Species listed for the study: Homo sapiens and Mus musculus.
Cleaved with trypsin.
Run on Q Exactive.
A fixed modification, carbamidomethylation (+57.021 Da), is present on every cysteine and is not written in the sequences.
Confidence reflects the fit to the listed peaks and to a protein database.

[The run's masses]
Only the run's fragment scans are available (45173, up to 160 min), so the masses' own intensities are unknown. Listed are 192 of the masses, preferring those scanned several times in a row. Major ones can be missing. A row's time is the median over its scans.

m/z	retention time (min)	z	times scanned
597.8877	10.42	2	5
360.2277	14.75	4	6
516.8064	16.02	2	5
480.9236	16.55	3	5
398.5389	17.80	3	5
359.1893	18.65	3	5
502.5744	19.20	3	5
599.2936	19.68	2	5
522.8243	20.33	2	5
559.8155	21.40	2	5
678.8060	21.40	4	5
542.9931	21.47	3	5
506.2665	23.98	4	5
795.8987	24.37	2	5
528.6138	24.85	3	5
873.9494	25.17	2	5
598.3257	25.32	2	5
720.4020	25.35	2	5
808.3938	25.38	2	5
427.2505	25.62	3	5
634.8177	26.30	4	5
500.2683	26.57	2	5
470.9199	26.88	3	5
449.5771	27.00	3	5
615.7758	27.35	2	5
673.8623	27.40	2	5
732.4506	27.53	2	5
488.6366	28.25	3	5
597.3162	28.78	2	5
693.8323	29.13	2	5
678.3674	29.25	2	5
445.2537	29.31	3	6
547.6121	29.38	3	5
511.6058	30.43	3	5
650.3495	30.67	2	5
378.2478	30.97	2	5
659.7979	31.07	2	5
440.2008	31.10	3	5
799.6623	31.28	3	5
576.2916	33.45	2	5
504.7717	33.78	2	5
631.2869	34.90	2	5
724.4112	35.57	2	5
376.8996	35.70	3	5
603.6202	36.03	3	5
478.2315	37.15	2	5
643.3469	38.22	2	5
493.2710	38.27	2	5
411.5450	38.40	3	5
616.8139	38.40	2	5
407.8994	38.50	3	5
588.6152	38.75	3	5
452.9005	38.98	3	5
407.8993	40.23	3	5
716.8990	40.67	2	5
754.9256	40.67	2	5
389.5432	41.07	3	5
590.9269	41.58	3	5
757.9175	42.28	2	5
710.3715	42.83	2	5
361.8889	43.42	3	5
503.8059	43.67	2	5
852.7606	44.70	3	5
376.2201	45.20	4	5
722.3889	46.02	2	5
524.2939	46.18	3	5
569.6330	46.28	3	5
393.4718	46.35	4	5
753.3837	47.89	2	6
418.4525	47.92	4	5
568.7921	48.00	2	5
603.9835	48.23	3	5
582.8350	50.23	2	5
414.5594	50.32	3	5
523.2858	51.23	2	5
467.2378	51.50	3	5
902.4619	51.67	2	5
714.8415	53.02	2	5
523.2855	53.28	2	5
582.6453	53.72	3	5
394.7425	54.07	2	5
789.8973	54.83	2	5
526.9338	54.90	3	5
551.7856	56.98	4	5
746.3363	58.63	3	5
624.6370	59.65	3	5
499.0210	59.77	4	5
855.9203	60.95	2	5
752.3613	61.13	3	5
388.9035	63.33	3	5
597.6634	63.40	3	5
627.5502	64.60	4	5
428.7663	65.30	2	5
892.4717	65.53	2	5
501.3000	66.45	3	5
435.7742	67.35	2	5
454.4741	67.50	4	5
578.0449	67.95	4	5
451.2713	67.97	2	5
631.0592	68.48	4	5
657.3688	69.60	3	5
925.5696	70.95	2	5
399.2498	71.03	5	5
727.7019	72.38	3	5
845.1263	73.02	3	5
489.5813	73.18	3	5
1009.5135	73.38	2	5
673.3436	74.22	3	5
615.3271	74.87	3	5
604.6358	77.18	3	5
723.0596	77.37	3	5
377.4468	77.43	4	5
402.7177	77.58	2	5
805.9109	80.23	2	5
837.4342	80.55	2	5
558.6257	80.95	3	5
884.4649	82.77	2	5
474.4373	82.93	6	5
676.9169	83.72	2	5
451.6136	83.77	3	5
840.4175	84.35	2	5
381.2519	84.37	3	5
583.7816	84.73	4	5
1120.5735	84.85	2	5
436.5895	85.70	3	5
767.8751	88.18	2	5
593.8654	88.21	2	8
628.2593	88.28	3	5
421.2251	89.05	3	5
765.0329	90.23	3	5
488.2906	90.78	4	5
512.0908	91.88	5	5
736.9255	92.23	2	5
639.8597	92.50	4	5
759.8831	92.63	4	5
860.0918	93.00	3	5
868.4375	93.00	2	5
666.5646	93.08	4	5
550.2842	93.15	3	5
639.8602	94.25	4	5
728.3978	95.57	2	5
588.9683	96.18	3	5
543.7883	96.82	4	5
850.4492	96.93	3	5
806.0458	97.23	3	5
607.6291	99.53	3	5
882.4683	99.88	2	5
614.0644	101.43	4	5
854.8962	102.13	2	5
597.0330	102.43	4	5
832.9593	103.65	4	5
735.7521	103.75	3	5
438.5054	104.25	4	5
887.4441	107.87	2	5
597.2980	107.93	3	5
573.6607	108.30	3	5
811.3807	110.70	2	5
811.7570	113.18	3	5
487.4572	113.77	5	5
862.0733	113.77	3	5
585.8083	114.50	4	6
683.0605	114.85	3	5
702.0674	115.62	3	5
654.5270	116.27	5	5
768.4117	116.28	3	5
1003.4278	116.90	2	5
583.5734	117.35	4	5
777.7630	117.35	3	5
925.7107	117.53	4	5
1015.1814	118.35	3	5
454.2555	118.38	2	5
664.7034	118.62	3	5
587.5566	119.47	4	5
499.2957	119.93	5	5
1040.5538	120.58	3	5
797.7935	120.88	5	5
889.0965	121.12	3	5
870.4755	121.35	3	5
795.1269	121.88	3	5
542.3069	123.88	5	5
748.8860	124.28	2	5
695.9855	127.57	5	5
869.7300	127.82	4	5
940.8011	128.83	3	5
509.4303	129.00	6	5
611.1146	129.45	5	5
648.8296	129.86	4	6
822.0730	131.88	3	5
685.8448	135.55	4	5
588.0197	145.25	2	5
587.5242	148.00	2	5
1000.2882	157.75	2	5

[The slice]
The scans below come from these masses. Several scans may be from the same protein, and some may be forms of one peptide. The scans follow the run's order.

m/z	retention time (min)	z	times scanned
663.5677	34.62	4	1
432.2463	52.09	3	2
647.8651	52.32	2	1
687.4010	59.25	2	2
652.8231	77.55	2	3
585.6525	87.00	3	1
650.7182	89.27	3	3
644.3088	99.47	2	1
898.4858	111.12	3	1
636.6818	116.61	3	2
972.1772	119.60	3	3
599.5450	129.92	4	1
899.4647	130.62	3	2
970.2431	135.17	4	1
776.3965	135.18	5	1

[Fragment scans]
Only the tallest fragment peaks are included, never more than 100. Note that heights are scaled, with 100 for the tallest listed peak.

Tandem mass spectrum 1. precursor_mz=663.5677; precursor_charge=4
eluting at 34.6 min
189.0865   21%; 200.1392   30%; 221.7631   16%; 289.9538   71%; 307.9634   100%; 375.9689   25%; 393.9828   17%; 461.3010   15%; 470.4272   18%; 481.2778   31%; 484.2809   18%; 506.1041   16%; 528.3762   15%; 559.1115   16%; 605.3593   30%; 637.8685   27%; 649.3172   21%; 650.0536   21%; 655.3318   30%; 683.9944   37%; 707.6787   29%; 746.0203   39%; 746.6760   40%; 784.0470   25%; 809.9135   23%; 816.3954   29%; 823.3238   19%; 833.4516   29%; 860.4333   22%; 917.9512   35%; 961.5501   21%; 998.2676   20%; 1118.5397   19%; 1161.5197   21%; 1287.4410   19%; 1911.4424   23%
Fragment ions: 833.4516 [y7] | 961.5501 [y8] | 481.2778 [y8++] | 809.9135 [y14++] | 860.4333 [y15++] | 683.9944 [y18+++] | 707.6787 [y19+++] | 1118.5397 [y20++] | 746.0203 [y20+++] | 189.0865 [b2]
ID: STNLDASENTGNKQDDKSSDKQLR
Confidence in the match: 0.90
Other contenders: none

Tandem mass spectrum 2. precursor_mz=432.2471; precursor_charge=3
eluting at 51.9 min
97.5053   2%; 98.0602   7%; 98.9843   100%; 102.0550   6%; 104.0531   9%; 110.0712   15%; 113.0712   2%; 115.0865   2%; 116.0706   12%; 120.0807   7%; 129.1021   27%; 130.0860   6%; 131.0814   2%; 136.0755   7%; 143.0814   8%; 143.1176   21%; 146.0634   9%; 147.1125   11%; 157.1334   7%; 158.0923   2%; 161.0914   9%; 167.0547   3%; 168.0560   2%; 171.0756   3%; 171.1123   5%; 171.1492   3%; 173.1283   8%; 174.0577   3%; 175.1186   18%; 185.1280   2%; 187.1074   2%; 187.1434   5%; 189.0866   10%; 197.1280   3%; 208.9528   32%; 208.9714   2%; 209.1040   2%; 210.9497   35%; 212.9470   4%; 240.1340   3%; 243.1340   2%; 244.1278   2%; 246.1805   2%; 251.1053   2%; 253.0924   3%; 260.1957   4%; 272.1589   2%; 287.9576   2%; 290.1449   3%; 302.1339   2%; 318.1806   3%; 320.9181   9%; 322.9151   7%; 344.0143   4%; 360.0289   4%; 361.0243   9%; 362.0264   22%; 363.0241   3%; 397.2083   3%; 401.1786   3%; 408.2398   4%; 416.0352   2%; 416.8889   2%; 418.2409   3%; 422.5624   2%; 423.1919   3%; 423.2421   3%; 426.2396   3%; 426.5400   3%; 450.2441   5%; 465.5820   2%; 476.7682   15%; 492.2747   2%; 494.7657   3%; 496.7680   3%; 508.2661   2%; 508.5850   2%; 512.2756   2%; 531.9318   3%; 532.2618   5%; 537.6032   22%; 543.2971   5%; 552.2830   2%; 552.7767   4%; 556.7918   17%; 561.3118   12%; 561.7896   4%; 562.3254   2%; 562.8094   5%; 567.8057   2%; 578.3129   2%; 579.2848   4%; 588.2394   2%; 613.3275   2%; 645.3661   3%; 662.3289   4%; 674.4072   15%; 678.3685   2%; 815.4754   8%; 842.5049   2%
Fragment ions: 175.1186 [y1] | 290.1449 [y2] | 418.2409 [y3] | 645.3661 [y5] | 815.4754 [y7] | 408.2398 [y7++] | 476.7682 [y8++] | 562.8094 [y10++] | 171.1123 [b2] | 272.1589 [b3] | 158.0923 [y1-NH3] | 143.1176 [a2] | 426.2396 [prec-H2O+++] | 110.0712 [imm(H)]
ID: GLTAHGINIKDR
Confidence in the match: 0.99
Other contenders: none

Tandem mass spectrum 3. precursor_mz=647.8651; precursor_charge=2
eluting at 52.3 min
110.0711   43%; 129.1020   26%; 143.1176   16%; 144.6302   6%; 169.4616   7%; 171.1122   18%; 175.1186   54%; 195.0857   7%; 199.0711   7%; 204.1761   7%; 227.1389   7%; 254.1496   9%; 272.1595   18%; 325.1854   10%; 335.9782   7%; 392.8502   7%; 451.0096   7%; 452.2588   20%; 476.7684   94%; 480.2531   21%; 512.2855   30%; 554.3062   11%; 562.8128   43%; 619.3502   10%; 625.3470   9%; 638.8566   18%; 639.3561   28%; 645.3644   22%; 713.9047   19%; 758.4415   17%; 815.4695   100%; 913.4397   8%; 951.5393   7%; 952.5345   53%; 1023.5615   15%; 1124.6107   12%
The same neutral mass as scan 2, at another charge and at about the same time. Recurring here: that scan's b2, b3, y1, y5, y7, y8++ and y10++.
Fragment ions: 175.1186 [y1] | 645.3644 [y5] | 758.4415 [y6] | 815.4695 [y7] | 952.5345 [y8] | 476.7684 [y8++] | 1023.5615 [y9] | 512.2855 [y9++] | 1124.6107 [y10] | 562.8128 [y10++] | 619.3502 [y11++] | 171.1122 [b2] | 272.1595 [b3] | 480.2531 [b5] | 254.1496 [b3-H2O] | 325.1854 [b4-H2O] | 143.1176 [a2] | 452.2588 [a5] | 638.8566 [prec-H2O++] | 639.3561 [prec-NH3++] | 195.0857 [int(HG)] | 110.0711 [imm(H)]
ID: GLTAHGINIKDR
Confidence in the match: 0.99
Other contenders: none

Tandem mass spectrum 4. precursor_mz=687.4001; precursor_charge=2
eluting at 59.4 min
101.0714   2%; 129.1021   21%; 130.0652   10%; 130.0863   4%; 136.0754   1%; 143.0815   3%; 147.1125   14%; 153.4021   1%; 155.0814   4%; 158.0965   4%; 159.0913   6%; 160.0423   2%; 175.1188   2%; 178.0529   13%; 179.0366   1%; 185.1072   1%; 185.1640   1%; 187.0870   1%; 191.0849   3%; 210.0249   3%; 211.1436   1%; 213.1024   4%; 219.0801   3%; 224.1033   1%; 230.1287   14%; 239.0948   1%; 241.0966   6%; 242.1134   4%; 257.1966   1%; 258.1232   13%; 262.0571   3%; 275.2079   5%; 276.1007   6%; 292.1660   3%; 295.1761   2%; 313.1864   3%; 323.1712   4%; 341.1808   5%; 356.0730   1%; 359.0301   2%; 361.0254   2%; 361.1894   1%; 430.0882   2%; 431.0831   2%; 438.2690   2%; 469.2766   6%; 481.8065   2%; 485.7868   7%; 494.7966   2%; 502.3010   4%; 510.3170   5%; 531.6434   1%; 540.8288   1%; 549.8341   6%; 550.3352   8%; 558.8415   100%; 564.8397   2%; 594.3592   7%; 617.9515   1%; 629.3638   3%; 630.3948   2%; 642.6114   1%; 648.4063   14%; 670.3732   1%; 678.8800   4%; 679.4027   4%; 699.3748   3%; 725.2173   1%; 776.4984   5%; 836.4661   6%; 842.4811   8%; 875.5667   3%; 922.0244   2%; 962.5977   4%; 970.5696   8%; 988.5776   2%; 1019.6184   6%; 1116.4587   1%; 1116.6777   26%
Fragment ions: 147.1125 [y1] | 275.2079 [y2] | 438.2690 [y3] | 648.4063 [y5] | 776.4984 [y6] | 875.5667 [y7] | 962.5977 [y8] | 481.8065 [y8++] | 1019.6184 [y9] | 510.3170 [y9++] | 1116.6777 [y10] | 558.8415 [y10++] | 594.3592 [y11++] | 258.1232 [b2] | 129.1021 [y1-H2O] | 130.0863 [y1-NH3] | 257.1966 [y2-H2O] | 549.8341 [y10-H2O++] | 550.3352 [y10-NH3++] | 230.1287 [a2] | 678.8800 [prec-NH3++] | 155.0814 [int(PG)] | 211.1436 [int(PI)] | 224.1033 [int(PGS-H2O)] | 242.1134 [int(PGS)] | 292.1660 [int(YK)] | 341.1808 [int(PGSV)] | 469.2766 [int(PGSVK)] | 502.3010 [int(KPIY)] | 136.0754 [imm(Y)] | 159.0913 [imm(W)]
ID: WAPGSVKPIYKK
Confidence in the match: 0.99
Other contenders: none

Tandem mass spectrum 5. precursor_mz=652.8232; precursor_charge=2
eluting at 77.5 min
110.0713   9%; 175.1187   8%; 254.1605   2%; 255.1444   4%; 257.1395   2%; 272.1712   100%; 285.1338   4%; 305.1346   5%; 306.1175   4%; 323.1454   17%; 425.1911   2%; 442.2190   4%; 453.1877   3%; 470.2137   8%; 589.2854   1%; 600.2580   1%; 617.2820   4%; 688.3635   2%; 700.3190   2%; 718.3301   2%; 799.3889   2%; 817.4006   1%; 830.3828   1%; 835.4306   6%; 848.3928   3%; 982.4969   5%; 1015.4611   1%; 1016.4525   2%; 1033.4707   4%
Fragment ions: 175.1187 [y1] | 272.1712 [y2] | 688.3635 [y6] | 835.4306 [y7] | 982.4969 [y8] | 323.1454 [b3] | 470.2137 [b4] | 617.2820 [b5] | 718.3301 [b6] | 817.4006 [b7] | 1033.4707 [b9] | 254.1605 [y2-H2O] | 255.1444 [y2-NH3] | 305.1346 [b3-H2O] | 306.1175 [b3-NH3] | 453.1877 [b4-NH3] | 600.2580 [b5-NH3] | 700.3190 [b6-H2O] | 799.3889 [b7-H2O] | 1015.4611 [b9-H2O] | 1016.4525 [b9-NH3] | 442.2190 [a4] | 589.2854 [a5] | 257.1395 [int(HF-CO)] | 285.1338 [int(HF)] | 110.0713 [imm(H)]
ID: ANHFFTVTDPR
Confidence in the match: 0.99
Other contenders: none

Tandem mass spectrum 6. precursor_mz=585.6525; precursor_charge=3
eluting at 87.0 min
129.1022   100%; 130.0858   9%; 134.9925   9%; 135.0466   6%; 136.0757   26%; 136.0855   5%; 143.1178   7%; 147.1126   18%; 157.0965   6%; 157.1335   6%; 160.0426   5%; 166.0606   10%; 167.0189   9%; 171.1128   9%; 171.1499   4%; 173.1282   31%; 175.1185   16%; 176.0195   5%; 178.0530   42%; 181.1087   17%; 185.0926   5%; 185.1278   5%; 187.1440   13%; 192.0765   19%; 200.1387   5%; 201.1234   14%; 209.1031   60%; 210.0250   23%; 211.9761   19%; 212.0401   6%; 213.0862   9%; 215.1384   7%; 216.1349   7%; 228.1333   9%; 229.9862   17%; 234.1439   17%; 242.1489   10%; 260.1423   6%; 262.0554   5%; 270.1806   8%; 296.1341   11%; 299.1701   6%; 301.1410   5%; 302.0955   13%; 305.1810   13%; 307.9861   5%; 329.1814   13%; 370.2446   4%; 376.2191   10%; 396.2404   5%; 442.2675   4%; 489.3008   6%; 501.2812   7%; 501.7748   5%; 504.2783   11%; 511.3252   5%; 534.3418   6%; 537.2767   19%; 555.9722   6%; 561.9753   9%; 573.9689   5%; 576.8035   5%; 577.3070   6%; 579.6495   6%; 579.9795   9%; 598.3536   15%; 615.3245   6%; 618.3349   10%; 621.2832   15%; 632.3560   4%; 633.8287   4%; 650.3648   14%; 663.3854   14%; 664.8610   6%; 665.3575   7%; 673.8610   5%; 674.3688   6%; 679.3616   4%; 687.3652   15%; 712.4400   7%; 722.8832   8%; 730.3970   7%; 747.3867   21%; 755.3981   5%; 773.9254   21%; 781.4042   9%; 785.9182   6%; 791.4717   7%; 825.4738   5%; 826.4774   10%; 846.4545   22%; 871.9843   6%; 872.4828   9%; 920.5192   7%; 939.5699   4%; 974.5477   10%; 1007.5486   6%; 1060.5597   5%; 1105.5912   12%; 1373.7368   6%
Fragment ions: 147.1126 [y1] | 234.1439 [y2] | 305.1810 [y3] | 376.2191 [y4] | 489.3008 [y5] | 747.3867 [y7] | 846.4545 [y8] | 974.5477 [y9] | 1105.5912 [y10] | 773.9254 [y14++] | 561.9753 [y15+++] | 209.1031 [b2] | 296.1341 [b3] | 537.2767 [b5] | 650.3648 [b6] | 781.4042 [b7] | 633.8287 [b11++] | 129.1022 [y1-H2O] | 130.0858 [y1-NH3] | 216.1349 [y2-H2O] | 664.8610 [y12-H2O++] | 665.3575 [y12-NH3++] | 632.3560 [b6-H2O] | 181.1087 [a2] | 579.6495 [prec-H2O+++] | 579.9795 [prec-NH3+++] | 329.1814 [int(SIQ)] | 442.2675 [int(SIQI)] | 501.2812 [int(QIMK)]
ID: AHSIQIMKVEEIAASK
Confidence in the match: 0.99
Other contenders: none

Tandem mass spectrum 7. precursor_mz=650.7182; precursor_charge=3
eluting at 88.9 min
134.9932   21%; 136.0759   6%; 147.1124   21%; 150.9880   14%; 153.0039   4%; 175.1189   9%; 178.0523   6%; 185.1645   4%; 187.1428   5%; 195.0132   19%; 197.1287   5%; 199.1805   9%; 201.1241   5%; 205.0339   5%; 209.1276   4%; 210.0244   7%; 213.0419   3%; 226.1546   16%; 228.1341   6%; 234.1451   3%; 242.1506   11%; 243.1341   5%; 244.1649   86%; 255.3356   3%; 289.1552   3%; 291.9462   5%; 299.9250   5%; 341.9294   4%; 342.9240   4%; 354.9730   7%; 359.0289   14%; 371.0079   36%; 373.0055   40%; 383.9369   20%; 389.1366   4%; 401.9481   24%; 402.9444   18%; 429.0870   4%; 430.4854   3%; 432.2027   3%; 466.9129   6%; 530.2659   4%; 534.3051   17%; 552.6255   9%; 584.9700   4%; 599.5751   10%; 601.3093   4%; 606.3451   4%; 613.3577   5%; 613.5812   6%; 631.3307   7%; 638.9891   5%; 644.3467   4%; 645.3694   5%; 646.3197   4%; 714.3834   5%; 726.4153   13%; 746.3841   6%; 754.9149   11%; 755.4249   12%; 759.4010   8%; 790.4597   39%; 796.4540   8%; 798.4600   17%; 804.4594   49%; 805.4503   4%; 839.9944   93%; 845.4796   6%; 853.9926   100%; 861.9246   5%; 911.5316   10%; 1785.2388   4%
Fragment ions: 147.1124 [y1] | 244.1649 [y2] | 798.4600 [y14++] | 911.5316 [y16++] | 242.1506 [b3] | 613.3577 [b11++] | 726.4153 [b13++] | 754.9149 [b14++] | 804.4594 [b15++] | 853.9926 [b16++] | 226.1546 [y2-H2O] | 845.4796 [b16-NH3++]
ID: AGLLPNHRPRLPEGVVPK
Confidence in the match: 0.99
Other contenders: none

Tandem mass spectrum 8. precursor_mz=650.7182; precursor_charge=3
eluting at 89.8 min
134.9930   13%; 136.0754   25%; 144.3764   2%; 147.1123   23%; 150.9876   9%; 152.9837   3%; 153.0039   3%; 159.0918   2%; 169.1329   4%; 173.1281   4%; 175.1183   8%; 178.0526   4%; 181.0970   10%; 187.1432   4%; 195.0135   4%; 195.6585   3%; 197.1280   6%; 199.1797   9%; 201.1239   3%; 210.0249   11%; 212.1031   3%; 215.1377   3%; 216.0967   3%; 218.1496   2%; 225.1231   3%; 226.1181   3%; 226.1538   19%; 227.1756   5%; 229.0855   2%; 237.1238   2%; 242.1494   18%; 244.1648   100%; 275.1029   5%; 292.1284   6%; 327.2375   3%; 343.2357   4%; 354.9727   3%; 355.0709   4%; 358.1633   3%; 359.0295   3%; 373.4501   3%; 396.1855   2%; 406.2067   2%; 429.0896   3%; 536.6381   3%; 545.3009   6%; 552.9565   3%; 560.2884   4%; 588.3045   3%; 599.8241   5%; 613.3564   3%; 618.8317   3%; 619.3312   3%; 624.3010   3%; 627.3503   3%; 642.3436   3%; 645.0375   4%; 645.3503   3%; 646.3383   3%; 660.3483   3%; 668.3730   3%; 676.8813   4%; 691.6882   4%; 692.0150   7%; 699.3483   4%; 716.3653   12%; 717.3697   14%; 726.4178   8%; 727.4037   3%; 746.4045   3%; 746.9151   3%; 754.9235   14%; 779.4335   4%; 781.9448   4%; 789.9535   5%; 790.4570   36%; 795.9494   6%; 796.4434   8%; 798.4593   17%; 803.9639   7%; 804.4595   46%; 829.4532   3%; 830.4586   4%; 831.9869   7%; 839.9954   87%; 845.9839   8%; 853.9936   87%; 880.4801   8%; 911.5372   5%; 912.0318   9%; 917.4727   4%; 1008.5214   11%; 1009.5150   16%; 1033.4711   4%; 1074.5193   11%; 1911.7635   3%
The same precursor as scan 7. The peaks in common include that scan's b13++, b14++, b15++, b16++, y1, y2, y14++ and y16++.
Fragment ions: 147.1123 [y1] | 244.1648 [y2] | 343.2357 [y3] | 798.4593 [y14++] | 911.5372 [y16++] | 242.1494 [b3] | 726.4178 [b13++] | 754.9235 [b14++] | 804.4595 [b15++] | 853.9936 [b16++] | 226.1538 [y2-H2O] | 746.4045 [b14-NH3++] | 795.9494 [b15-NH3++] | 645.0375 [prec-NH3+++] | 912.0318 [y16++ isotope]
ID: AGLLPNHRPRLPEGVVPK
Confidence in the match: 0.99
Other contenders: none

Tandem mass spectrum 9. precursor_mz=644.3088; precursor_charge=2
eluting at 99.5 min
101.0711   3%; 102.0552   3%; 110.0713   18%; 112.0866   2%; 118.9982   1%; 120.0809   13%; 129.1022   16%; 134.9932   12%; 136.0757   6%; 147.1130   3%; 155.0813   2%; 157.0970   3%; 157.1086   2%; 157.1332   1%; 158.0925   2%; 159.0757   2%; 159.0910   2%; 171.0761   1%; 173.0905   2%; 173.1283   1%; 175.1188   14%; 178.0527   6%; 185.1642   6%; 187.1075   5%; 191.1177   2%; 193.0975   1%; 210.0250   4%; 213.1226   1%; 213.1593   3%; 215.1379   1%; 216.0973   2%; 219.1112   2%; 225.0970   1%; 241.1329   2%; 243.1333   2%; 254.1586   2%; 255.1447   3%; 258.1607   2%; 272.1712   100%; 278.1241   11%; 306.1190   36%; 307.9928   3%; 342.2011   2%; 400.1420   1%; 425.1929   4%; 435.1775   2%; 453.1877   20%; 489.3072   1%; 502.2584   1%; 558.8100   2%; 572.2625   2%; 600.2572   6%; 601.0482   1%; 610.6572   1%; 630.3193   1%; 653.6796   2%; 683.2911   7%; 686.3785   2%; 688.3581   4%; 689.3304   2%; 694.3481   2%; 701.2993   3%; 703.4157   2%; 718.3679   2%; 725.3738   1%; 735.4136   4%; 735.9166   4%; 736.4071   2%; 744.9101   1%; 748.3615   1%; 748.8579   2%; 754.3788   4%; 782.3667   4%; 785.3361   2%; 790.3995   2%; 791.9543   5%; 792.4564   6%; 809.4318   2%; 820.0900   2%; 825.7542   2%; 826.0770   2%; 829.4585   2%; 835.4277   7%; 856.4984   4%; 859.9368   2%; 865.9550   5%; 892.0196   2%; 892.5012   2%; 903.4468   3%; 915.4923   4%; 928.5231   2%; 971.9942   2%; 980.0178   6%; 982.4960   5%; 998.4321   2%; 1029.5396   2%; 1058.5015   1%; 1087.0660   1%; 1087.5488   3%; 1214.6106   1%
Compared with scan 5, this peptide measures about 17.03 Da lighter. Shared peaks include scan 5's y1, y2, y6, y7 and y8. Shifted by that mass: scan 5's b3 to 306.1190, b4 to 453.1877, b5 to 600.2572, b6 to 701.2993.
Fragment ions: 175.1188 [y1] | 272.1712 [y2] | 688.3581 [y6] | 835.4277 [y7] | 982.4960 [y8] | 306.1190 [b3] | 453.1877 [b4] | 600.2572 [b5] | 701.2993 [b6] | 157.1086 [y1-H2O] | 158.0925 [y1-NH3] | 254.1586 [y2-H2O] | 255.1447 [y2-NH3] | 435.1775 [b4-H2O] | 683.2911 [b6-H2O] | 782.3667 [b7-H2O] | 998.4321 [b9-H2O] | 278.1241 [a3] | 425.1929 [a4] | 572.2625 [a5] | 110.0713 [imm(H)] | 112.0866 [imm(R-NH3)] | 120.0809 [imm(F)]
ID: AN[-17.0265]HFFTVTDPR
Confidence in the match: 0.70
Other contenders: other (confidence 0.30)

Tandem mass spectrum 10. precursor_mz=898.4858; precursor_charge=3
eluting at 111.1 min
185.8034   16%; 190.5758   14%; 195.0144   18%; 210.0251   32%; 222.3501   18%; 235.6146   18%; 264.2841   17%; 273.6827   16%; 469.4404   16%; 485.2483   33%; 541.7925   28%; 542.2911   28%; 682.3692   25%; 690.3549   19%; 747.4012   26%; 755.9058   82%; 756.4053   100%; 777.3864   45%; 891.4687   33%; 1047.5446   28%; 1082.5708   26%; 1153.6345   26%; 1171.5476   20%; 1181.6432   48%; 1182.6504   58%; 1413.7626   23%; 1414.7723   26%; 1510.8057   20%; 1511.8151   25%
Fragment ions: 1413.7626 [y12] | 1510.8057 [y13] | 755.9058 [y13++] | 485.2483 [b8++] | 1082.5708 [b9] | 541.7925 [b9++] | 1181.6432 [b10] | 1414.7723 [b13-H2O] | 542.2911 [b9++ isotope] | 756.4053 [y13++ isotope] | 1182.6504 [b10 isotope] | 1511.8151 [y13 isotope]
ID: IVHDYRQGIVPPGLTENELWRAK via the M+2 peak
Confidence in the match: 0.60
Other contenders: other (confidence 0.40)

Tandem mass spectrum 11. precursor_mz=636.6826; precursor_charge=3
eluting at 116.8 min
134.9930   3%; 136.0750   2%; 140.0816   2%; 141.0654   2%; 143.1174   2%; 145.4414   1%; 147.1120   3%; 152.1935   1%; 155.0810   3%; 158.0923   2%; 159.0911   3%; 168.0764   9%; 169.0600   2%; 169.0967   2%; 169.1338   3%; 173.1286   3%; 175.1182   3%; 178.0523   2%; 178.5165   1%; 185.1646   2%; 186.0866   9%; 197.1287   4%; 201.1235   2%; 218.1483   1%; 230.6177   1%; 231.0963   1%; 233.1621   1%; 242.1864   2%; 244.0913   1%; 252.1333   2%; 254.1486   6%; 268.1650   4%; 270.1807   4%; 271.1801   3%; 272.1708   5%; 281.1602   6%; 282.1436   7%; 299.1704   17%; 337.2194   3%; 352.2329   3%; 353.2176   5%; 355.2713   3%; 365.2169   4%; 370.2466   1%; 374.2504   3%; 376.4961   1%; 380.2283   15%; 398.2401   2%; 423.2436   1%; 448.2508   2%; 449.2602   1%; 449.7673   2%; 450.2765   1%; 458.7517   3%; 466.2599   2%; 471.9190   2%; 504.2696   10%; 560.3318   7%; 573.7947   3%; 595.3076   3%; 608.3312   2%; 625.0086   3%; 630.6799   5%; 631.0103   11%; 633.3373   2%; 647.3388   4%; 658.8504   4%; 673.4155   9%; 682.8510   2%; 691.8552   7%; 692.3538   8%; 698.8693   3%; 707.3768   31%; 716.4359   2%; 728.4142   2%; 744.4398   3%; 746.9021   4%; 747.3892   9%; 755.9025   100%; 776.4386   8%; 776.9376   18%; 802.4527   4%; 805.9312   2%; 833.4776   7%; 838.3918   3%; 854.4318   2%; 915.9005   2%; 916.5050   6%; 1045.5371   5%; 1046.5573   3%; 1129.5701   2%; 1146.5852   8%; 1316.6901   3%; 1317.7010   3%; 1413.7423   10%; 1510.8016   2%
Fragment ions: 147.1120 [y1] | 218.1483 [y2] | 374.2504 [y3] | 560.3318 [y4] | 673.4155 [y5] | 802.4527 [y6] | 916.5050 [y7] | 458.7517 [y7++] | 1045.5371 [y8] | 1146.5852 [y9] | 573.7947 [y9++] | 1316.6901 [y11] | 658.8504 [y11++] | 1413.7423 [y12] | 707.3768 [y12++] | 1510.8016 [y13] | 755.9025 [y13++] | 186.0866 [b2] | 299.1704 [b3] | 398.2401 [b4] | 201.1235 [y2-NH3] | 1129.5701 [y9-NH3] | 698.8693 [y12-NH3++] | 746.9021 [y13-H2O++] | 747.3892 [y13-NH3++] | 168.0764 [b2-H2O] | 169.0600 [b2-NH3] | 281.1602 [b3-H2O] | 282.1436 [b3-NH3] | 380.2283 [b4-H2O] | 744.4398 [b8-H2O] | 158.0923 [a2] | 370.2466 [a4] | 630.6799 [prec-H2O+++] | 631.0103 [prec-NH3+++] | 155.0810 [int(PG)] | 169.1338 [int(VP-CO)] | 197.1287 [int(VP)] | 231.0963 [int(TE)] | 244.0913 [int(EN)] | 252.1333 [int(PPG)] | 268.1650 [int(PGL)] | 270.1807 [int(GIV)] | 365.2169 [int(PPGL)] | 595.3076 [int(PPGLTE)] | 159.0911 [imm(W)] | 1317.7010 [y11 isotope]
ID: QGIVPPGLTENELWRAK
Confidence in the match: 0.99
Other contenders: none

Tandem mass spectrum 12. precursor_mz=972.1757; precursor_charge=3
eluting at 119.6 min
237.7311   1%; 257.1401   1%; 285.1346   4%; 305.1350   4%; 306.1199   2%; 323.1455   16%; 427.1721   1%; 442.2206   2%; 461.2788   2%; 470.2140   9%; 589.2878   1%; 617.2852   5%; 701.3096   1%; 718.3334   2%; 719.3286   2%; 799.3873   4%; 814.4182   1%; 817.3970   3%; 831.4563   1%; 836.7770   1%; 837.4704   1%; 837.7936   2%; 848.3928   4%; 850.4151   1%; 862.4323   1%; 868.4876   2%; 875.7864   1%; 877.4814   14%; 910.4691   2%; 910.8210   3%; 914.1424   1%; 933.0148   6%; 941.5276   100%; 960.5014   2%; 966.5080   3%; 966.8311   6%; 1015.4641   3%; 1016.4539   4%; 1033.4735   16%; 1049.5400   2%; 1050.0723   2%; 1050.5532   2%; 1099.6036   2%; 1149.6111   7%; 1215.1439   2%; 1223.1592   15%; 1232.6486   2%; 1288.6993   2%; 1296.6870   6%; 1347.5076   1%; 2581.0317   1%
Against scan 5, this peptide measures about 1609.87 Da heavier. The peaks in common include scan 5's b3, b4, b5, b6, b7 and b9.
Fragment ions: 461.2788 [y4] | 831.4563 [y7] | 960.5014 [y8] | 1288.6993 [y11] | 941.5276 [y16++] | 1149.6111 [y20++] | 1223.1592 [y21++] | 1296.6870 [y22++] | 323.1455 [b3] | 470.2140 [b4] | 617.2852 [b5] | 718.3334 [b6] | 817.3970 [b7] | 1033.4735 [b9] | 933.0148 [y16-NH3++] | 305.1350 [b3-H2O] | 306.1199 [b3-NH3] | 701.3096 [b6-NH3] | 799.3873 [b7-H2O] | 1015.4641 [b9-H2O] | 1016.4539 [b9-NH3] | 442.2206 [a4] | 589.2878 [a5] | 966.5080 [prec-NH3+++] | 257.1401 [int(HF-CO)] | 285.1346 [int(HF)]
ID: ANHFFTVTDPRNILLTNEQLESARK
Confidence in the match: 0.90
Other contenders: none

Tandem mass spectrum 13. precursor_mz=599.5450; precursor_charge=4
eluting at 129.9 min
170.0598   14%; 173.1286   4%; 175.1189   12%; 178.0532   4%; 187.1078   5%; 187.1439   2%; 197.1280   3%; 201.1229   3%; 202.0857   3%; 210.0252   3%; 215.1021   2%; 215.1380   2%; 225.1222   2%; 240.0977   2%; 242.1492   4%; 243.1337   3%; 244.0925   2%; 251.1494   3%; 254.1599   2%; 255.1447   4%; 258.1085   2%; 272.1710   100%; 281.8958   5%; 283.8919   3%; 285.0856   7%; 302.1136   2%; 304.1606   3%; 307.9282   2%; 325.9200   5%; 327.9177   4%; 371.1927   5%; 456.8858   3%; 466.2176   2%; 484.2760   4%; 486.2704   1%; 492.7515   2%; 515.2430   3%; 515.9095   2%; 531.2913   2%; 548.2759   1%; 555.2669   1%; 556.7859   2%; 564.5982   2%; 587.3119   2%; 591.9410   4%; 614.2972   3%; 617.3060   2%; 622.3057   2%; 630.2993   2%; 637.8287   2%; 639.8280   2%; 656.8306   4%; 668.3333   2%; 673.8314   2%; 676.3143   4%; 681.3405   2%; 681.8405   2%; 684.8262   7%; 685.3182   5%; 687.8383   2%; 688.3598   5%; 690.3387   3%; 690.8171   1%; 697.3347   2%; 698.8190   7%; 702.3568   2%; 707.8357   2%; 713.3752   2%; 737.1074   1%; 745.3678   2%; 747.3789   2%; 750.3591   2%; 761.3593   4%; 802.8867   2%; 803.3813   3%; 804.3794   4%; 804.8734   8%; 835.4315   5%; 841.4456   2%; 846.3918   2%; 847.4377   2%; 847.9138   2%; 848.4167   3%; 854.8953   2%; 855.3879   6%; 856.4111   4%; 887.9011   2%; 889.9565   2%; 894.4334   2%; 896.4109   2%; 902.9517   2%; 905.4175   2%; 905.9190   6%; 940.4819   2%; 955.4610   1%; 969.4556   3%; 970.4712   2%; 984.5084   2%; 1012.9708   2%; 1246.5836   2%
Relative to scan 5, this peptide measures about 1090.52 Da heavier. The peaks in common include that scan's y1, y2, y6 and y7.
Fragment ions: 175.1189 [y1] | 272.1710 [y2] | 587.3119 [y5] | 688.3598 [y6] | 835.4315 [y7] | 617.3060 [y10++] | 302.1136 [b2] | 254.1599 [y2-H2O] | 255.1447 [y2-NH3] | 630.2993 [b11-NH3++] | 698.8190 [b12-NH3++] | 896.4109 [b15-NH3++]
ID: WDQSTFIGRANHFFTVTDPR
Confidence in the match: 0.90
Other contenders: none

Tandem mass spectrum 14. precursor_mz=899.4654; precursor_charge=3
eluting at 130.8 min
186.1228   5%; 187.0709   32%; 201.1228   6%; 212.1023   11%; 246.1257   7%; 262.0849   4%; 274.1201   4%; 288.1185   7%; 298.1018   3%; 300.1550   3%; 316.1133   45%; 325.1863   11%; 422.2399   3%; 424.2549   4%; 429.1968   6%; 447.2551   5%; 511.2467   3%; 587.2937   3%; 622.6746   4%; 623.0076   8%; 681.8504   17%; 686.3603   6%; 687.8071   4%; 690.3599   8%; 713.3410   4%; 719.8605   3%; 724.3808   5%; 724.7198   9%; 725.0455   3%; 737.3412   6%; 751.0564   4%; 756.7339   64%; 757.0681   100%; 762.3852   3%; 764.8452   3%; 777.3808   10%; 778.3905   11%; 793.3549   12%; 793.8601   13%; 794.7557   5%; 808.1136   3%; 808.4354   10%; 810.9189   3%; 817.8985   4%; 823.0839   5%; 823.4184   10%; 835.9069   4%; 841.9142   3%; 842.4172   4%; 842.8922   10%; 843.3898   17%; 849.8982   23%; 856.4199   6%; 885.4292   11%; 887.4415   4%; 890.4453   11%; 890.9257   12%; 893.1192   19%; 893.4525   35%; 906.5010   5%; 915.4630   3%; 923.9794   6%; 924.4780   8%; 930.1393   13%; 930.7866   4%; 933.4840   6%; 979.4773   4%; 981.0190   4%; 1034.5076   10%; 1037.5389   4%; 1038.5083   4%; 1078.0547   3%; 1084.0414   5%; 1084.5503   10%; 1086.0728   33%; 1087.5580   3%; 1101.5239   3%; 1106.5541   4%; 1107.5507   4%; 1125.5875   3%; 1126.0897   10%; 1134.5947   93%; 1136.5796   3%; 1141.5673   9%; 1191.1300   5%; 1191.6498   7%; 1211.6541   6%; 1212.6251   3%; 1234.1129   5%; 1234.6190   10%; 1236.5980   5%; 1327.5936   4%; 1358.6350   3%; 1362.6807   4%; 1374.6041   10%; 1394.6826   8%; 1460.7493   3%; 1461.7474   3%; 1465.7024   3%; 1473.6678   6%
Fragment ions: 808.4354 [y7] | 1362.6807 [y11] | 681.8504 [y11++] | 923.9794 [y15++] | 1037.5389 [y17++] | 1086.0728 [y18++] | 1134.5947 [y19++] | 1191.1300 [y20++] | 187.0709 [b2] | 316.1133 [b3] | 429.1968 [b4] | 737.3412 [b7] | 915.4630 [y15-NH3++] | 1125.5875 [y19-H2O++] | 1126.0897 [y19-NH3++] | 298.1018 [b3-H2O] | 288.1185 [a3] | 893.4525 [prec-H2O+++] | 300.1550 [int(GEL)] | 325.1863 [int(PNI)] | 422.2399 [int(LPPN)] | 924.4780 [y15++ isotope]
ID: [+42.0106]-SGELPPNINIKEPRWDQSTFIGR
Confidence in the match: 0.90
Other contenders: none

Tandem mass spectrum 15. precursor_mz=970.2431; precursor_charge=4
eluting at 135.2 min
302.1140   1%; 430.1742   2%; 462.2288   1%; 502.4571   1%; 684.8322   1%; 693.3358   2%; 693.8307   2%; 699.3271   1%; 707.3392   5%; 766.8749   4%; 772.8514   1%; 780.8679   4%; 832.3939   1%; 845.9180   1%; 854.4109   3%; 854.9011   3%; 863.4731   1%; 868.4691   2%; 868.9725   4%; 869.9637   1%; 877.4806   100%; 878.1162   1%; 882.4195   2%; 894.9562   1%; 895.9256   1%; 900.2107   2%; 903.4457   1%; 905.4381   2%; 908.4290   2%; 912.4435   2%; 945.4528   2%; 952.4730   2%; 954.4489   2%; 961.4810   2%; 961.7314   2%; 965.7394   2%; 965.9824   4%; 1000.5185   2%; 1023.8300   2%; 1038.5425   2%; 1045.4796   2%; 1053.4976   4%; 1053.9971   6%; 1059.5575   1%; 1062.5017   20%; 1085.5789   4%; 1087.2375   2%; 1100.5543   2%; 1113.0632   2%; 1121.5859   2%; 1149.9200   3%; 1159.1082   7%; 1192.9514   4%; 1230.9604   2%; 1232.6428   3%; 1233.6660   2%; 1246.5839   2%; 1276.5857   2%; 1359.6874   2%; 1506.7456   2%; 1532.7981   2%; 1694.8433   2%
Fragment ions: 462.2288 [y4] | 877.4806 [y15++] | 1085.5789 [y19++] | 1159.1082 [y20++] | 1232.6428 [y21++] | 1000.5185 [y26+++] | 1087.2375 [y28+++] | 1149.9200 [y30+++] | 1230.9604 [y32+++] | 302.1140 [b2] | 430.1742 [b3] | 1276.5857 [b11] | 707.3392 [b12++] | 780.8679 [b13++] | 854.4109 [b14++] | 954.4489 [b16++] | 1062.5017 [b18++] | 868.4691 [y15-H2O++] | 868.9725 [y15-NH3++] | 895.9256 [b15-H2O++] | 945.4528 [b16-H2O++] | 1053.4976 [b18-H2O++] | 1053.9971 [b18-NH3++] | 965.7394 [prec-NH3++++] | 965.9824 [prec-NH3++++ isotope]
ID: WDQSTFIGRANHFFTVTDPRNILLTNEQLESAR via the M+1 peak
Confidence in the match: 0.90
Other contenders: none

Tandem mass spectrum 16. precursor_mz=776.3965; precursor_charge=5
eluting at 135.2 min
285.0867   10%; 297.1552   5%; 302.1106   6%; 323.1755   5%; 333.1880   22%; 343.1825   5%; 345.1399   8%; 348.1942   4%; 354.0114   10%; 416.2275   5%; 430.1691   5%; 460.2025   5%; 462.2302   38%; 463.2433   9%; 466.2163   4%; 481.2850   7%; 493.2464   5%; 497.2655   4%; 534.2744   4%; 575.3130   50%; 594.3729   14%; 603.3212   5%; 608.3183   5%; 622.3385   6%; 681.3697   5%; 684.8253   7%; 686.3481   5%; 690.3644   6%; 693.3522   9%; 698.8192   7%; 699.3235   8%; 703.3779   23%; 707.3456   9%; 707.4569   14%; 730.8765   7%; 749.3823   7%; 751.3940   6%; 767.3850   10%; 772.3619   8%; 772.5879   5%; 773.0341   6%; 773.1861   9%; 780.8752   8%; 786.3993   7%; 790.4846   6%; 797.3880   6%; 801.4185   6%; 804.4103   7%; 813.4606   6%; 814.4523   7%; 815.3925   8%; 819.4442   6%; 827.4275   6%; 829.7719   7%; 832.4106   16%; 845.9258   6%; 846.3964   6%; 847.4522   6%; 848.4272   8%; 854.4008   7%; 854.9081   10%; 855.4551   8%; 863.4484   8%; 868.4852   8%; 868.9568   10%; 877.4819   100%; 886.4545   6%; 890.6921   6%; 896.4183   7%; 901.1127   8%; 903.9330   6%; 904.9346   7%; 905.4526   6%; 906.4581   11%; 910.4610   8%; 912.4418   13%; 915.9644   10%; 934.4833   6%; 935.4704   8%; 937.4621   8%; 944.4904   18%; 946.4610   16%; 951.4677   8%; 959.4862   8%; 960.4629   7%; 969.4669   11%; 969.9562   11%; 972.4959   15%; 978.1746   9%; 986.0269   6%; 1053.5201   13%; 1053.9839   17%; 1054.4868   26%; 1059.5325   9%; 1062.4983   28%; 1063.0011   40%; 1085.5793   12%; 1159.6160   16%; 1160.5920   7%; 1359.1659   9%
Fragment ions: 333.1880 [y3] | 462.2302 [y4] | 575.3130 [y5] | 703.3779 [y6] | 832.4106 [y7] | 946.4610 [y8] | 1160.5920 [y10] | 877.4819 [y15++] | 690.3644 [y18+++] | 1085.5793 [y19++] | 302.1106 [b2] | 430.1691 [b3] | 707.3456 [b12++] | 780.8752 [b13++] | 854.4008 [b14++] | 904.9346 [b15++] | 1062.4983 [b18++] | 1359.1659 [b23++] | 906.4581 [b23+++] | 686.3481 [y6-NH3] | 343.1825 [y6-H2O++] | 815.3925 [y7-NH3] | 868.4852 [y15-H2O++] | 868.9568 [y15-NH3++] | 698.8192 [b12-NH3++] | 772.3619 [b13-NH3++] | 896.4183 [b15-NH3++] | 1053.9839 [b18-NH3++] | 772.5879 [prec-H2O^5] | 345.1399 [int(TNE)] | 348.1942 [int(FTV)] | 481.2850 [int(PRNI)] | 594.3729 [int(PRNIL)] | 707.4569 [int(PRNILL)] | 699.3235 [b12-NH3++ isotope] | 854.9081 [b14++ isotope] | 1054.4868 [b18-NH3++ isotope] | 1063.0011 [b18++ isotope]
ID: WDQSTFIGRANHFFTVTDPRNILLTNEQLESAR via the M+1 peak
Confidence in the match: 0.90
Other contenders: none

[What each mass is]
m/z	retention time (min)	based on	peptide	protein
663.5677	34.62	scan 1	STNLDASENTGNKQDDKSSDKQLR	AHCTF1
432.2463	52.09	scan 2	GLTAHGINIKDR	CARS2
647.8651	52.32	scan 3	GLTAHGINIKDR	CARS2
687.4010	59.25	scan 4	WAPGSVKPIYKK	MRPS18A
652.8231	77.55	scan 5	ANHFFTVTDPR	SFXN1
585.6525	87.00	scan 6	AHSIQIMKVEEIAASK	RPL18A
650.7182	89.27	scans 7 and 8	AGLLPNHRPRLPEGVVPK	MRPS18A
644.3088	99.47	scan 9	AN[-17.0265]HFFTVTDPR (uncertain)	SFXN1, if the peptide is right
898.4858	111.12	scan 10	IVHDYRQGIVPPGLTENELWRAK via the M+2 peak (uncertain)	SFXN1, if the peptide is right
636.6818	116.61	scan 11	QGIVPPGLTENELWRAK	SFXN1
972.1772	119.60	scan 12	ANHFFTVTDPRNILLTNEQLESARK	SFXN1
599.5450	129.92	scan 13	WDQSTFIGRANHFFTVTDPR	SFXN1
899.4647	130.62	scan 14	[+42.0106]-SGELPPNINIKEPRWDQSTFIGR	SFXN1
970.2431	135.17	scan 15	WDQSTFIGRANHFFTVTDPRNILLTNEQLESAR via the M+1 peak	SFXN1
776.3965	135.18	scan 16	WDQSTFIGRANHFFTVTDPRNILLTNEQLESAR via the M+1 peak	SFXN1

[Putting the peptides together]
- Scans 4, 7 and 8: 2 peptides of Large ribosomal subunit protein mL66 (MRPS18A, Q9NVS2). These scans cover residues 125-142 and 154-165 of its 196 residues.
- Scans 5, 11, 12, 13, 14, 15 and 16: 6 peptides of Sideroflexin-1 (SFXN1, Q9H9B4). These scans cover residues 2-49 and 56-72 of its 322 residues. Scans 9 and 10 may belong here too.